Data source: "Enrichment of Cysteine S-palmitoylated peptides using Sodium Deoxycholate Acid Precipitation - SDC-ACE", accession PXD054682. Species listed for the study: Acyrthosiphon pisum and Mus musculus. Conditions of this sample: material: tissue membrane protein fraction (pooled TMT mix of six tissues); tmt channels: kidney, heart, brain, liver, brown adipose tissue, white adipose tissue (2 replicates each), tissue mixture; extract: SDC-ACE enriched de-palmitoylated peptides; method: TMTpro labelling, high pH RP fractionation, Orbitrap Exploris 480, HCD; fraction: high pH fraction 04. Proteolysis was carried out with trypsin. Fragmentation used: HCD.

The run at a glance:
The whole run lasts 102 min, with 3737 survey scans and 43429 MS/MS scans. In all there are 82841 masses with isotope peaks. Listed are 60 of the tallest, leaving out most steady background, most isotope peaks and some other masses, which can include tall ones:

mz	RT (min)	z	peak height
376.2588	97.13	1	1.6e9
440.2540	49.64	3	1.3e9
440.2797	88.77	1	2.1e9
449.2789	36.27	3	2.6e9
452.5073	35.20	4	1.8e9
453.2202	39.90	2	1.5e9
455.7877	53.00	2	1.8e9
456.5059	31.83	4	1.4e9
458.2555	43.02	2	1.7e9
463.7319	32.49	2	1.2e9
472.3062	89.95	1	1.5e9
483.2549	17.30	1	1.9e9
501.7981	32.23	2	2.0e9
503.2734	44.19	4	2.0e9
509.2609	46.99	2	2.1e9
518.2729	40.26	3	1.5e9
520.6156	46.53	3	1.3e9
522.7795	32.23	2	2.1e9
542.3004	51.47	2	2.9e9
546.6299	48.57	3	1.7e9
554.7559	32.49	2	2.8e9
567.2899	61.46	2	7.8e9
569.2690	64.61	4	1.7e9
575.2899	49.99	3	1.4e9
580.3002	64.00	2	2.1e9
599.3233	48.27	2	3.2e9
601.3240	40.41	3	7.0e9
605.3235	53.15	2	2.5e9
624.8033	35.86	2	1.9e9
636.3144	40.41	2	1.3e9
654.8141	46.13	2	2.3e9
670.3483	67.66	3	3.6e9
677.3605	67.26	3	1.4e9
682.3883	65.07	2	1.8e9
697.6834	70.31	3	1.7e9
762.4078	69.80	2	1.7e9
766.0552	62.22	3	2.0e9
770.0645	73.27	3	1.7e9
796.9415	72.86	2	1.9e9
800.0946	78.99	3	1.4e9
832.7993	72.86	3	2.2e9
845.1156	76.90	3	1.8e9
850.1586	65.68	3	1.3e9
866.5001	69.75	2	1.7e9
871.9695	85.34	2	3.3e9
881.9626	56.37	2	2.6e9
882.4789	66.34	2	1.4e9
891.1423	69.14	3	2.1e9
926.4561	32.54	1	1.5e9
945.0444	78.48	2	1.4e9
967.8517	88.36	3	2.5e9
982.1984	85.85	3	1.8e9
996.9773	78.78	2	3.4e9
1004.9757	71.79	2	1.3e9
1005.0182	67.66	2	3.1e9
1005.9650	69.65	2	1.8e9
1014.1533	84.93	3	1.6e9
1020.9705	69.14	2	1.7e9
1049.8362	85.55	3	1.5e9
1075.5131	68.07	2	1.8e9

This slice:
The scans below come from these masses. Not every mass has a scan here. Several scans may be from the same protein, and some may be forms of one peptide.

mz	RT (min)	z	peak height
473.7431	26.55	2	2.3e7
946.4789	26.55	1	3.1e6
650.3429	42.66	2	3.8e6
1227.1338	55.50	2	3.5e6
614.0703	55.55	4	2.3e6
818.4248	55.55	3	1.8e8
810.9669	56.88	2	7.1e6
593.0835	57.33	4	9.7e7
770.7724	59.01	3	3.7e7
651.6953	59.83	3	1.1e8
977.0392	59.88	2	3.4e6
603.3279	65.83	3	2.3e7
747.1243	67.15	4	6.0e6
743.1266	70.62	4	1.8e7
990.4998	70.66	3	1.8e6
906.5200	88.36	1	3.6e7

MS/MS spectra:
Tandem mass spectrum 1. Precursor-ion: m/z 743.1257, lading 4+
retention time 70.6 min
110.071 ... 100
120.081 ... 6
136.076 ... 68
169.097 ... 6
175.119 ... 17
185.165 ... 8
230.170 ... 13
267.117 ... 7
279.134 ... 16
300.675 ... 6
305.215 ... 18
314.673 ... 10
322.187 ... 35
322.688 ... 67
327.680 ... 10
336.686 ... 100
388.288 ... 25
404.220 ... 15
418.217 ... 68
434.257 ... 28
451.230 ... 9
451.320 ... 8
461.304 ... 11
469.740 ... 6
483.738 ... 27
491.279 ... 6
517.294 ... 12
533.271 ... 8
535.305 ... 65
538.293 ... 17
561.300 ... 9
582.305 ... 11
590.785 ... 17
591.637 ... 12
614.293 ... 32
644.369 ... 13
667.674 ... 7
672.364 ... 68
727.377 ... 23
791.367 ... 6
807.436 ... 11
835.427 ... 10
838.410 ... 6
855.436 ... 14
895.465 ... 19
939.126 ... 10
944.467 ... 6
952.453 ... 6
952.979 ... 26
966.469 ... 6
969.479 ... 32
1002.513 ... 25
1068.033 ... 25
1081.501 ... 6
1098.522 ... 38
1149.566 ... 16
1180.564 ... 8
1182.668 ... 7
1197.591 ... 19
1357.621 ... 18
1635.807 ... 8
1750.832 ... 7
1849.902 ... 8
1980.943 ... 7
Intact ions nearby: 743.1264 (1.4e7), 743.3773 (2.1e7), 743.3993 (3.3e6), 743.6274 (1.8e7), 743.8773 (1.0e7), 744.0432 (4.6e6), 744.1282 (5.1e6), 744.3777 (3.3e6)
Sequence: (+304.21)-ETHYMVDK(+304.21)C(+57.02)VENQIYEFR
Probability correct: 99%
Other candidates: n/a
Source protein: Titin (Ttn, A2ASS6)
What each peak is: immonium H = 110.071 | immonium F = 120.081 | immonium Y = 136.076 | y1 = 175.119 | tag ion = 305.215 | y2 = 322.187 | b3-H2O^2 = 327.680 | b3^2 = 336.686 | b4^2 = 418.217 | b1 = 434.257 | y3 = 451.230 | b5^2 = 483.738 | b2-H2O = 517.294 | b6^2 = 533.271 | b2 = 535.305 | b8^3 = 538.293 | b7^2 = 590.785 | b9^3 = 591.637 | y4 = 614.293 | a3 = 644.369 | b11^3 = 667.674 | b3 = 672.364 | y5 = 727.377 | a4 = 807.436 | b4 = 835.427 | y6-NH3 = 838.410 | y6 = 855.436 | y11^2 = 895.465 | y12-NH3^2 = 944.467 | y7-NH3 = 952.453 | y12^2 = 952.979 | b5 = 966.469 | y7 = 969.479 | y13^2 = 1002.513 | y14^2 = 1068.033 | y8-NH3 = 1081.501 | y8 = 1098.522 | y15^2 = 1149.566 | b7 = 1180.564 | y9 = 1197.591 | y10 = 1357.621

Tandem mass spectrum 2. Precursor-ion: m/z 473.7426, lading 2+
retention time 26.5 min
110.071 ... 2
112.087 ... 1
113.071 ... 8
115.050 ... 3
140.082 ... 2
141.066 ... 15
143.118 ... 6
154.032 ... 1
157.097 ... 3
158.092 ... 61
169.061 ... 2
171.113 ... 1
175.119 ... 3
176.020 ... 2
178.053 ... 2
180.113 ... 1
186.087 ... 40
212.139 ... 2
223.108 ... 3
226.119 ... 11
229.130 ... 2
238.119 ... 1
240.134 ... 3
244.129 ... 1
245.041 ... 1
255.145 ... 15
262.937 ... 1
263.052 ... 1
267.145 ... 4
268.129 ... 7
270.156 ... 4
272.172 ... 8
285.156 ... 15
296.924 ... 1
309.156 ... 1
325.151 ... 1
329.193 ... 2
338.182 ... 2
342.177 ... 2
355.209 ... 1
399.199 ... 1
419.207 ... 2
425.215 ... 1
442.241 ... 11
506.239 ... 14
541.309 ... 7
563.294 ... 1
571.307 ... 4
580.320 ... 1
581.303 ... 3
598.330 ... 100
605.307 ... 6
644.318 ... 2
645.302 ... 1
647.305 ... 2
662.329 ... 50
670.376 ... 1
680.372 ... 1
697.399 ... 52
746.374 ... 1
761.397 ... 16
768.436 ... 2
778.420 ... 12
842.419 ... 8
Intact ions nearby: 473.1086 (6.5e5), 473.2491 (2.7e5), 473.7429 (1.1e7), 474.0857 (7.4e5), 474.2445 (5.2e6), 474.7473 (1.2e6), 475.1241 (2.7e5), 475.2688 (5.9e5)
Sequence: NAVGVSM(+15.99)PR
Probability correct: 99%
Other candidates: n/a
Source protein: Titin (Ttn, A2ASS6)
What each peak is: immonium R-NH3 = 112.087 | internal AV-CO = 143.118 | internal VG = 157.097 | a2 = 158.092 | b2-NH3 = 169.061 | internal AV = 171.113 | y1 = 175.119 | b2 = 186.087 | internal GVS-H2O = 226.119 | internal GVS = 244.129 | y2-NH3 = 255.145 | b3-H2O = 267.145 | b3-NH3 = 268.129 | y2 = 272.172 | b3 = 285.156 | b4-NH3 = 325.151 | b4 = 342.177 | y3-CH4SO = 355.209 | y3 = 419.207 | y4-CH4SO = 442.241 | y4 = 506.239 | y5-CH4SO = 541.309 | y6-CH4SO = 598.330 | y5 = 605.307 | y6-H2O = 644.318 | y6-NH3 = 645.302 | y6 = 662.329 | y7-CH4SO = 697.399 | y7 = 761.397 | y8-CH4SO = 768.436

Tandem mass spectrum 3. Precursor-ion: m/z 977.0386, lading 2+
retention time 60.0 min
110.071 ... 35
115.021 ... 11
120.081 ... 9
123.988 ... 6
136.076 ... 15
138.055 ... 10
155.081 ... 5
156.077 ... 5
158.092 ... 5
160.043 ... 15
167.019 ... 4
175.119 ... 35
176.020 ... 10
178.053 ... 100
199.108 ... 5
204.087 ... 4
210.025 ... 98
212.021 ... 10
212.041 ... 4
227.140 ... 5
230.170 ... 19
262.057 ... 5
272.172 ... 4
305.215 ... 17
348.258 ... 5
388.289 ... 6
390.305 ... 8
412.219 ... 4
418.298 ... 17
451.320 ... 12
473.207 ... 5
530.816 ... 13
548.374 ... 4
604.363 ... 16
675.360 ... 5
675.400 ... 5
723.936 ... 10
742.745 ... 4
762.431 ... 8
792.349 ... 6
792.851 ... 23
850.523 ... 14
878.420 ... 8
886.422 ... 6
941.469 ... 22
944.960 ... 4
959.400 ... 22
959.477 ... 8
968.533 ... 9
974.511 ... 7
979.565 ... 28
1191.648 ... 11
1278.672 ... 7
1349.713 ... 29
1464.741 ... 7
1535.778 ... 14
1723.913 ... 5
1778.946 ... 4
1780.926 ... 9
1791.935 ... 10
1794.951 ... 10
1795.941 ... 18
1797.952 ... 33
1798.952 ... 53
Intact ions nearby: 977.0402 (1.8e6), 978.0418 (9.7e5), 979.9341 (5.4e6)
Sequence: (+304.21)-IADASPDEGWK(+304.21)R
Probability correct: 99%
Other candidates: n/a
Source protein: Titin (Ttn, A2ASS6)
What each peak is: y1-NH3 = 158.092 | y1 = 175.119 | tag ion = 305.215 | a1 = 390.305 | b1 = 418.298 | b3 = 604.363 | y9^2 = 675.360 | b4 = 675.400 | b5 = 762.431 | y4 = 850.523 | p-NH3^2 = 968.533 | b7 = 974.511 | y5 = 979.565 | y7 = 1191.648 | y8 = 1278.672 | y9 = 1349.713 | y10 = 1464.741 | y11 = 1535.778 | b11 = 1778.946

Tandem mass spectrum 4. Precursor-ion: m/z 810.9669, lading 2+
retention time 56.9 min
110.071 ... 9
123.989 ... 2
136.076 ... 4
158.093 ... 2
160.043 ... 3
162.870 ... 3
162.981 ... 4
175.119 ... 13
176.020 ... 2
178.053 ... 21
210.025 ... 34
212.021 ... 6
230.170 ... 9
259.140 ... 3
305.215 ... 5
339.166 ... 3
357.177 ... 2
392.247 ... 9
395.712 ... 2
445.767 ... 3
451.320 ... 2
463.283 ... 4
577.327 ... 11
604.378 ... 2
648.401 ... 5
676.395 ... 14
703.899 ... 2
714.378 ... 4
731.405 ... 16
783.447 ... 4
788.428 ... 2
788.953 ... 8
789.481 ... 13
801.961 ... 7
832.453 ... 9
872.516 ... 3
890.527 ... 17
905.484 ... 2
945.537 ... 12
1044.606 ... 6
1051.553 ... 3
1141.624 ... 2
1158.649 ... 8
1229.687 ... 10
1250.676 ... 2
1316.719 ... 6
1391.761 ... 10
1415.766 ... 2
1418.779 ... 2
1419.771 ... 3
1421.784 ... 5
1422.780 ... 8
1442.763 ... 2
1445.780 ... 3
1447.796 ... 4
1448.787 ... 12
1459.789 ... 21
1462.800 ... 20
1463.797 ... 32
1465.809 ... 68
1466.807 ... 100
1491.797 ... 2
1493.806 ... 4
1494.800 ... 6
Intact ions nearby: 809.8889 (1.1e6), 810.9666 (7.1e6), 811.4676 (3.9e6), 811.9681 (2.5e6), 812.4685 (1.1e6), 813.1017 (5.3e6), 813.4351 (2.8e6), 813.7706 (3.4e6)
Sequence: (+304.21)-SANVLTPSATVTR
Probability correct: 99%
Other candidates: n/a
Source protein: Titin (Ttn, A2ASS6)
What each peak is: y1-NH3 = 158.093 | y1 = 175.119 | y2-NH3 = 259.140 | tag ion = 305.215 | internal TPSA = 357.177 | b1 = 392.247 | b2 = 463.283 | b3 = 577.327 | a4 = 648.401 | b4 = 676.395 | y7-NH3 = 714.378 | y7 = 731.405 | b5 = 789.481 | p-H2O^2 = 801.961 | y8 = 832.453 | b6-H2O = 872.516 | b6 = 890.527 | y9 = 945.537 | y10 = 1044.606 | y11-NH3 = 1141.624 | y11 = 1158.649 | y12 = 1229.687

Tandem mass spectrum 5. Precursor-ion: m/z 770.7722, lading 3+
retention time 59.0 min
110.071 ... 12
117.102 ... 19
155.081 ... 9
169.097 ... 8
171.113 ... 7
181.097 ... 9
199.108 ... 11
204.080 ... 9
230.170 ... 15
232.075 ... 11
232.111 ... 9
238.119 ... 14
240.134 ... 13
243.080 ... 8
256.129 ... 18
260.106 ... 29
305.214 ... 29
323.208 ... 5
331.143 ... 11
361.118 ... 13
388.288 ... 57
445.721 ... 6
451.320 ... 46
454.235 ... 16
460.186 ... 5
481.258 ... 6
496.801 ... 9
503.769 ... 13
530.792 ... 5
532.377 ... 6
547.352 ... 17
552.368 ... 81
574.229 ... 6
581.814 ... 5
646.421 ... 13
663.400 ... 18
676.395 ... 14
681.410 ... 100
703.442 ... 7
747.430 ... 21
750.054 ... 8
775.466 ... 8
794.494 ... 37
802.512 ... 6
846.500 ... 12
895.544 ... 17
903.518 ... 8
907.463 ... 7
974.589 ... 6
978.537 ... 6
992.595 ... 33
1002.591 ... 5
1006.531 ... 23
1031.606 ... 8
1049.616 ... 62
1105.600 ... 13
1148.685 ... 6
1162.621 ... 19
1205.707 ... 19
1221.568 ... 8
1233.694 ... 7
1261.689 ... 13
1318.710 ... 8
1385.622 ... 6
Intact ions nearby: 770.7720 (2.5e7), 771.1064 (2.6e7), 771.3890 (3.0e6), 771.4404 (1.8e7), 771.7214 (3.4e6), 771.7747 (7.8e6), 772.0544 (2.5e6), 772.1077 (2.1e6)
Sequence: VC(+57.02)AENK(+304.21)VGVGPTIETK(+304.21)
Probability correct: 99%
Other candidates: n/a
Source protein: Titin (Ttn, A2ASS6)
What each peak is: internal GP = 155.081 | internal PT-CO = 171.113 | internal PT-H2O = 181.097 | internal PT = 199.108 | internal C(+57.02)A-CO = 204.080 | internal C(+57.02)A = 232.075 | a2 = 232.111 | internal GPT-H2O = 238.119 | internal GPT = 256.129 | b2 = 260.106 | tag ion = 305.214 | b3 = 331.143 | internal C(+57.02)AE = 361.118 | y1 = 451.320 | b4 = 460.186 | y6^2 = 496.801 | b6^2 = 503.769 | internal K(+304.21)V = 532.377 | internal NK(+304.21) = 547.352 | y2 = 552.368 | b5 = 574.229 | b8^2 = 581.814 | internal NK(+304.21)V = 646.421 | y3-H2O = 663.400 | internal ENK(+304.21) = 676.395 | y3 = 681.410 | internal NK(+304.21)VG = 703.442 | internal AENK(+304.21) = 747.430 | internal ENK(+304.21)V = 775.466 | y4 = 794.494 | y5 = 895.544 | y6-H2O = 974.589 | a6 = 978.537 | y6 = 992.595 | b6 = 1006.531 | y7-H2O = 1031.606 | y7 = 1049.616 | b7 = 1105.600 | y8 = 1148.685 | b8 = 1162.621 | y9 = 1205.707 | a9 = 1233.694 | b9 = 1261.689 | b10 = 1318.710

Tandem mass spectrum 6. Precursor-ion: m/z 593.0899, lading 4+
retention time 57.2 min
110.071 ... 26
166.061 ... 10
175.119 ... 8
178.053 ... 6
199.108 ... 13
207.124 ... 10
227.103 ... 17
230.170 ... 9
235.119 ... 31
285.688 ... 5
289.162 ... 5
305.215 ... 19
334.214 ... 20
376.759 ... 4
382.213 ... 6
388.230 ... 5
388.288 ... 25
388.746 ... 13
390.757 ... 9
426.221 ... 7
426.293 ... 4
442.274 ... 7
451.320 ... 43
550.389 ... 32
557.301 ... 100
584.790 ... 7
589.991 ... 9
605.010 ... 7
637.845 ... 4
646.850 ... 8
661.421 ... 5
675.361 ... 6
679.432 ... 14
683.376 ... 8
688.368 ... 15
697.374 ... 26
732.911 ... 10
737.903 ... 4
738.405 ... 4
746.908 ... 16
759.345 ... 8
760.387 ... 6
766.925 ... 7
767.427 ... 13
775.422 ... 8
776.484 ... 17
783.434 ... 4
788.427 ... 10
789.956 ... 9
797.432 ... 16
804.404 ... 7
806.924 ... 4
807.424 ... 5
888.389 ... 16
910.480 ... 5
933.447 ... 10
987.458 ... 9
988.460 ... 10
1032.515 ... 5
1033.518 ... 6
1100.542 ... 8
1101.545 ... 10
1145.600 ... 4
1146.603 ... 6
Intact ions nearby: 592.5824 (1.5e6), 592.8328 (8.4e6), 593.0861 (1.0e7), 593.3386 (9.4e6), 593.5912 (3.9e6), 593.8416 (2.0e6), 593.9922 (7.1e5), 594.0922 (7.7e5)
Sequence: EAERK(+304.21)TWSTVTPEVK(+304.21)
Probability correct: 99%
Other candidates: n/a
Source protein: Titin (Ttn, A2ASS6)
What each peak is: tag ion = 305.215 | y4^2 = 388.746 | y1 = 451.320 | y2 = 550.389 | b8-H2O^2 = 637.845 | b8^2 = 646.850 | y3-H2O = 661.421 | y3 = 679.432 | b9-H2O^2 = 688.368 | b9^2 = 697.374 | b10-H2O^2 = 737.903 | b10-H2O^2+i = 738.405 | b10^2 = 746.908 | y4 = 776.484 | b11-H2O^2 = 788.427 | b11^2 = 797.432 | b13^2 = 910.480

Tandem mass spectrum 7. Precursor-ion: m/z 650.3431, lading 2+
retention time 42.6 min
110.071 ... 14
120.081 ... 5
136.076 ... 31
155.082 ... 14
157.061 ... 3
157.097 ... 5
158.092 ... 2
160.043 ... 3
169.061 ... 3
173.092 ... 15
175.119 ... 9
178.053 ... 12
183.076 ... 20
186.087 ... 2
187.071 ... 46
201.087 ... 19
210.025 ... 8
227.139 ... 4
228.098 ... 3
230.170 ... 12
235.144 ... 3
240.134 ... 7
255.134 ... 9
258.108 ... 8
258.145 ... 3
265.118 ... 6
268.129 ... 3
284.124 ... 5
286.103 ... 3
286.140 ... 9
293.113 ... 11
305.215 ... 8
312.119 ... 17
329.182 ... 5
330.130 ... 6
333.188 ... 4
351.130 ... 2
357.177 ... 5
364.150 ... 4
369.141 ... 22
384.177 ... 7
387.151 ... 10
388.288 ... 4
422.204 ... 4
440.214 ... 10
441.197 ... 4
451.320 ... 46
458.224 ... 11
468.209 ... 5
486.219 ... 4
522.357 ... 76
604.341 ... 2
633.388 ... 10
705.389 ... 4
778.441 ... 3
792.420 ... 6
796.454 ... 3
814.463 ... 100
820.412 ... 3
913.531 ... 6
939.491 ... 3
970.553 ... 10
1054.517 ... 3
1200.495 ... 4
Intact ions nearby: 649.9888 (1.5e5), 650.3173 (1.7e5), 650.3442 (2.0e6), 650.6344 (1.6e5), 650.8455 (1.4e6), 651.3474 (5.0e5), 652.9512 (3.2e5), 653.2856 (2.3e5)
Sequence: EAEGVYEAK(+304.21)
Probability correct: 99%
Other candidates: n/a
Source protein: Titin (Ttn, A2ASS6)
What each peak is: immonium Y = 136.076 | internal GV = 157.097 | internal EG-H2O = 169.061 | a2 = 173.092 | b2-H2O = 183.076 | internal EG = 187.071 | b2 = 201.087 | internal AEG = 258.108 | internal YE-CO = 265.118 | internal EGV-H2O = 268.129 | internal EGV = 286.140 | internal YE = 293.113 | tag ion = 305.215 | b3-H2O = 312.119 | b3 = 330.130 | internal AEGV = 357.177 | internal YEA = 364.150 | b4-H2O = 369.141 | b4 = 387.151 | y1 = 451.320 | a5 = 458.224 | b5-H2O = 468.209 | b5 = 486.219 | y2 = 522.357 | y3-H2O = 633.388 | y4-H2O = 796.454 | y4 = 814.463 | y5 = 913.531 | y6 = 970.553

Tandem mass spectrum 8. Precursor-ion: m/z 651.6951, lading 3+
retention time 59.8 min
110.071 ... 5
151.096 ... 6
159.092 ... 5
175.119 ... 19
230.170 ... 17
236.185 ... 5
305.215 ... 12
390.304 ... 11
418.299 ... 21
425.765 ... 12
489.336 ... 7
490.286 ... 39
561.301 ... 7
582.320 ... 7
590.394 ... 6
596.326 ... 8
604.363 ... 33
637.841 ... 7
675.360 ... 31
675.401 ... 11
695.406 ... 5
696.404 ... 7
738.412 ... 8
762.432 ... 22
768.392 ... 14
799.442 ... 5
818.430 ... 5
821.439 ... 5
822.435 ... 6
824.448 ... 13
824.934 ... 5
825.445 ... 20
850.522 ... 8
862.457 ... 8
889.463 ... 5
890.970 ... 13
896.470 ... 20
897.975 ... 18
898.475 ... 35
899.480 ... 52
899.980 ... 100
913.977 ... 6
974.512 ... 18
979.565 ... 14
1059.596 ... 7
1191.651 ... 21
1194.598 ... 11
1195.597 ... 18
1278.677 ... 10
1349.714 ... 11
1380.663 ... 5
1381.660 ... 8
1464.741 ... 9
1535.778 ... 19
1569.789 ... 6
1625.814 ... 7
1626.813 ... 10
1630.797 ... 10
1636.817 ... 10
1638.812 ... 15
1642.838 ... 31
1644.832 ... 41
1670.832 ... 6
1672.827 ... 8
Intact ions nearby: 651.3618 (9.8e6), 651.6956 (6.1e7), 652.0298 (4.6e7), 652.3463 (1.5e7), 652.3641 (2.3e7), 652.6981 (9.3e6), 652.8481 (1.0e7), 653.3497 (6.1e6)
Same neutral mass as scan 3, at another charge and at about the same time. Recurring here: that scan's y4, y5, y7, y8, y9, y9^2, y10 and y11.
Sequence: (+304.21)-IADASPDEGWK(+304.21)R
Probability correct: 99%
Other candidates: n/a
Source protein: Titin (Ttn, A2ASS6)
What each peak is: immonium W = 159.092 | y1 = 175.119 | tag ion = 305.215 | a1 = 390.304 | b1 = 418.299 | y4^2 = 425.765 | b2 = 489.336 | y5^2 = 490.286 | y2-NH3 = 590.394 | y7^2 = 596.326 | b3 = 604.363 | y9^2 = 675.360 | b4 = 675.401 | b5 = 762.432 | y11^2 = 768.392 | y4 = 850.522 | b7 = 974.512 | y5 = 979.565 | y7 = 1191.651 | y8 = 1278.677 | y9 = 1349.714 | y10 = 1464.741 | y11 = 1535.778

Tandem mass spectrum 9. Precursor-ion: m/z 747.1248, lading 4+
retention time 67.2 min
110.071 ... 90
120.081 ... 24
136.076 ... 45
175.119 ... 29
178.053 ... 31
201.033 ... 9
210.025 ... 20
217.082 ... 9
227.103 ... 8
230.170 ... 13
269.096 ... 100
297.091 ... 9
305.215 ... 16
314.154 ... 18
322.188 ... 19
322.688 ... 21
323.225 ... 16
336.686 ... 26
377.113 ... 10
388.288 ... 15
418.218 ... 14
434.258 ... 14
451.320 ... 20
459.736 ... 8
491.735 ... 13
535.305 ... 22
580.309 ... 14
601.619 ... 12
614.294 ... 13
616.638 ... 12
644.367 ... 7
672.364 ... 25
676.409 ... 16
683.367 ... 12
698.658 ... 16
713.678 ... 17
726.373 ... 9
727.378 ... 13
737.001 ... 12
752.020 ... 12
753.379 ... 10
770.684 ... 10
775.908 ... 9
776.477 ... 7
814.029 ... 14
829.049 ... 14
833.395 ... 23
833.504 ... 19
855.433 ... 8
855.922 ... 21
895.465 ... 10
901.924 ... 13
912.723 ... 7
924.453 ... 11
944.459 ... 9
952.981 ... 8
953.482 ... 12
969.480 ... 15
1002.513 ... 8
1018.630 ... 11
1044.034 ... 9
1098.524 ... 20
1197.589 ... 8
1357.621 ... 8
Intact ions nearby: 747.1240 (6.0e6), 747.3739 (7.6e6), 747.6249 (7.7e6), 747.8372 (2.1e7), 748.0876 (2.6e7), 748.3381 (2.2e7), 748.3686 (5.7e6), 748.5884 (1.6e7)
Against scan 1, this peptide measures about 16.00 Da heavier. Shared peaks include that scan's y6, y7, y8, y9, y10, y11^2, y12^2 and y13^2. Shifted by that mass, divided by the ion's charge: scan 1's b5^2 to 491.735.
Sequence: (+304.21)-ETHYM(+15.99)VDK(+304.21)C(+57.02)VENQIYEFR
Probability correct: 99%
Other candidates: n/a
Source protein: Titin (Ttn, A2ASS6)
What each peak is: immonium H = 110.071 | immonium F = 120.081 | immonium Y = 136.076 | y1 = 175.119 | tag ion = 305.215 | y2 = 322.188 | b3^2 = 336.686 | b4^2 = 418.218 | b1 = 434.258 | b5^2 = 491.735 | b2 = 535.305 | y4 = 614.294 | a3 = 644.367 | b3 = 672.364 | y5 = 727.378 | y6 = 855.433 | y11^2 = 895.465 | y12-NH3^2 = 944.459 | y12^2 = 952.981 | y12^2+i = 953.482 | y7 = 969.480 | y13^2 = 1002.513 | y8 = 1098.524 | y9 = 1197.589 | y10 = 1357.621

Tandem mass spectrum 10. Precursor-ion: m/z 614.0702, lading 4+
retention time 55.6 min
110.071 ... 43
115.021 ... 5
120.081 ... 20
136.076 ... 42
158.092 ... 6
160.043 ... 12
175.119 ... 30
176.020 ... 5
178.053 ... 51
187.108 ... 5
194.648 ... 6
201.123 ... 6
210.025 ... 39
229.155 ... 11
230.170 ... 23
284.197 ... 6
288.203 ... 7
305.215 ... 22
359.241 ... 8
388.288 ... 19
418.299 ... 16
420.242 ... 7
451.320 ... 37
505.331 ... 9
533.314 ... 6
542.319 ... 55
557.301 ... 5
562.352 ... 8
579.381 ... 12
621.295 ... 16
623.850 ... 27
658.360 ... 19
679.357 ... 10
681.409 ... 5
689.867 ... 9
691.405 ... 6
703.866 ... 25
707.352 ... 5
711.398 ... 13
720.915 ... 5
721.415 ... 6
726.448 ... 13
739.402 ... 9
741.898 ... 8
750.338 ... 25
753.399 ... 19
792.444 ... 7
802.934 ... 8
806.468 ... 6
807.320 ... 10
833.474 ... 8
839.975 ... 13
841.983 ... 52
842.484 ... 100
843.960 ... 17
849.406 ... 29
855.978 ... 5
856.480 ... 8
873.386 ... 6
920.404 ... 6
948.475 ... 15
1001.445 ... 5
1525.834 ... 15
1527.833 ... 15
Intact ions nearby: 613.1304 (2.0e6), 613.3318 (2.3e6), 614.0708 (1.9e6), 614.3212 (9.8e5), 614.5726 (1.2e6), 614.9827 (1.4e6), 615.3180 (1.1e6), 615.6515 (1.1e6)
Sequence: (+304.21)-SDSGK(+304.21)YC(+57.02)VVVENSTGSR
Probability correct: 99%
Other candidates: n/a
Source protein: Titin (Ttn, A2ASS6)
What each peak is: immonium Y = 136.076 | y1-NH3 = 158.092 | y1 = 175.119 | tag ion = 305.215 | b5-H2O^2 = 533.314 | b5^2 = 542.319 | y6 = 621.295 | b6^2 = 623.850 | b7^2 = 703.866 | y7 = 750.338 | b8^2 = 753.399 | b9^2 = 802.934 | b10-NH3^2 = 843.960 | y8 = 849.406 | y9 = 948.475

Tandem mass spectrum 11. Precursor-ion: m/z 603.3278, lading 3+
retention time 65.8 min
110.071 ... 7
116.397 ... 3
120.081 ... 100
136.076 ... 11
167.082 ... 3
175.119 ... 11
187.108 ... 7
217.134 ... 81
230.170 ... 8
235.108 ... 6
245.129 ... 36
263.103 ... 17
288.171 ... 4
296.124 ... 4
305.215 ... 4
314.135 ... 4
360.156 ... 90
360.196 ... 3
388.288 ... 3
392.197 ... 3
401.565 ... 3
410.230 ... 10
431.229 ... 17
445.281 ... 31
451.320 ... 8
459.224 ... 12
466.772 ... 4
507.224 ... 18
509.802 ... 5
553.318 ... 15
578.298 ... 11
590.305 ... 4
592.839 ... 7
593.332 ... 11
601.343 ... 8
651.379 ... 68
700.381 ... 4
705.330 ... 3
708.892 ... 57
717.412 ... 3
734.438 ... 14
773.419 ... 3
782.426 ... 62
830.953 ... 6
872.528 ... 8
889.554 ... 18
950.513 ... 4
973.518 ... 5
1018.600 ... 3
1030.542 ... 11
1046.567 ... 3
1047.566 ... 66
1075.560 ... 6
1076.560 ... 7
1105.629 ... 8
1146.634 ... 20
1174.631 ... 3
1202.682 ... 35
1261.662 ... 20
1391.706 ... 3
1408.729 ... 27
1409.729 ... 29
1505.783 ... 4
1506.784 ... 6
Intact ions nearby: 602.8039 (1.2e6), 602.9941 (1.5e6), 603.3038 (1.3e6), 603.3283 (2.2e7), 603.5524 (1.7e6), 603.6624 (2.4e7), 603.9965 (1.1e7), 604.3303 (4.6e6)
Sequence: FPFDVPSEPK(+304.21)NAR
Probability correct: 99%
Other candidates: n/a
Source protein: Titin (Ttn, A2ASS6)
What each peak is: immonium F = 120.081 | y1 = 175.119 | a2 = 217.134 | internal FD-CO = 235.108 | b2 = 245.129 | internal FD = 263.103 | internal PSE-H2O = 296.124 | tag ion = 305.215 | internal PSE = 314.135 | internal PFD = 360.156 | y3 = 360.196 | b3 = 392.197 | y5^2 = 445.281 | internal PFDV = 459.224 | b4 = 507.224 | y6^2 = 509.802 | y7^2 = 553.318 | y8-H2O^2 = 592.839 | y8-NH3^2 = 593.332 | y9^2 = 651.379 | y10-NH3^2 = 700.381 | y10^2 = 708.892 | y11-H2O^2 = 773.419 | y11^2 = 782.426 | y12^2 = 830.953 | y5-NH3 = 872.528 | y5 = 889.554 | y6 = 1018.600 | y7 = 1105.629 | y8 = 1202.682

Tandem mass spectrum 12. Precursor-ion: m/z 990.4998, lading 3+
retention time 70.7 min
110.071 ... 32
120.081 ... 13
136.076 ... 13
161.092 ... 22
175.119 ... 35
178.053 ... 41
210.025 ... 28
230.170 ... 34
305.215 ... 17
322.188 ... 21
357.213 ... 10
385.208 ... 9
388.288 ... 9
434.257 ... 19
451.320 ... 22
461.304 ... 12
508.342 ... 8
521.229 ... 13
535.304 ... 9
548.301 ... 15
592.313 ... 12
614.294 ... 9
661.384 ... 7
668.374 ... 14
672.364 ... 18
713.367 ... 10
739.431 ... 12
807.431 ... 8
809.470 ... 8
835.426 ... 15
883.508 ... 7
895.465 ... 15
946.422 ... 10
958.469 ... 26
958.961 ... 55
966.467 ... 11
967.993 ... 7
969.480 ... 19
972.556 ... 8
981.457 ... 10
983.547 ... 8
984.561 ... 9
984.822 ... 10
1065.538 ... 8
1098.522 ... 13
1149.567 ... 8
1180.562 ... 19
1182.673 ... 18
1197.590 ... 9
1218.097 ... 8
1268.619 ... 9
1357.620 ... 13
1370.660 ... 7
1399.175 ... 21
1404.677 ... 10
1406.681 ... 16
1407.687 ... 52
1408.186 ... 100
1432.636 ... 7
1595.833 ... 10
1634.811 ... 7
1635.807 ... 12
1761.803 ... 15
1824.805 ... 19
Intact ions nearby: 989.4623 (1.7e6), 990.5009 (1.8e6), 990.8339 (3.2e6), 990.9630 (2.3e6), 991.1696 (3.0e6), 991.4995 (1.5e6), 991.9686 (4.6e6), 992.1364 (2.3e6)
The same neutral mass as scan 1, in a different charge state and at about the same time. The peaks in common include scan 1's y2, y4, y7, y8, y9, y10, y11^2 and y15^2.
Sequence: (+304.21)-ETHYMVDK(+304.21)C(+57.02)VENQIYEFR
Probability correct: 99%
Other candidates: n/a
Source protein: Titin (Ttn, A2ASS6)
What each peak is: immonium H = 110.071 | immonium F = 120.081 | immonium Y = 136.076 | y1 = 175.119 | tag ion = 305.215 | y2 = 322.188 | b1 = 434.257 | b2 = 535.304 | y4 = 614.294 | b3 = 672.364 | a4 = 807.431 | b4 = 835.426 | y11^2 = 895.465 | b5 = 966.467 | y7 = 969.480 | p-NH3^3 = 984.822 | b6 = 1065.538 | y8 = 1098.522 | y15^2 = 1149.567 | b7 = 1180.562 | y9 = 1197.590 | y16^2 = 1218.097 | y17^2 = 1268.619 | y10 = 1357.620 | b8-NH3 = 1595.833

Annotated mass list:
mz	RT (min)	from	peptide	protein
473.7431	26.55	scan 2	NAVGVSM(+15.99)PR	Ttn
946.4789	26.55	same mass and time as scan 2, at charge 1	NAVGVSM(+15.99)PR	Ttn
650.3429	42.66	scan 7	EAEGVYEAK(+304.21)	Ttn
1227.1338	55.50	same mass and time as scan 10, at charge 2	(+304.21)-SDSGK(+304.21)YC(+57.02)VVVENSTGSR	Ttn
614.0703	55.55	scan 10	(+304.21)-SDSGK(+304.21)YC(+57.02)VVVENSTGSR	Ttn
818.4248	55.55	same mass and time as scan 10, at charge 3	(+304.21)-SDSGK(+304.21)YC(+57.02)VVVENSTGSR	Ttn
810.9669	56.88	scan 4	(+304.21)-SANVLTPSATVTR	Ttn
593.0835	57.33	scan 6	EAERK(+304.21)TWSTVTPEVK(+304.21)	Ttn
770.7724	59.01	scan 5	VC(+57.02)AENK(+304.21)VGVGPTIETK(+304.21)	Ttn
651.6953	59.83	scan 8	(+304.21)-IADASPDEGWK(+304.21)R	Ttn
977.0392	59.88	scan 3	(+304.21)-IADASPDEGWK(+304.21)R	Ttn
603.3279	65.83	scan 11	FPFDVPSEPK(+304.21)NAR	Ttn
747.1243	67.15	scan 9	(+304.21)-ETHYM(+15.99)VDK(+304.21)C(+57.02)VENQIYEFR	Ttn
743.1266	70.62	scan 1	(+304.21)-ETHYMVDK(+304.21)C(+57.02)VENQIYEFR	Ttn
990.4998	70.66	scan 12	(+304.21)-ETHYMVDK(+304.21)C(+57.02)VENQIYEFR	Ttn
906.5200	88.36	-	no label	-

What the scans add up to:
- Scans 1, 2, 3, 4, 5, 6, 7, 8, 9, 10, 11 and 12: 9 peptides of Titin (Ttn, A2ASS6). These scans cover residues 18673-18689, 19863-19878, 19946-19963, 20136-20148, 20328-20339, 20528-20542, 20666-20683 and 20876-20888 of its 35213 residues.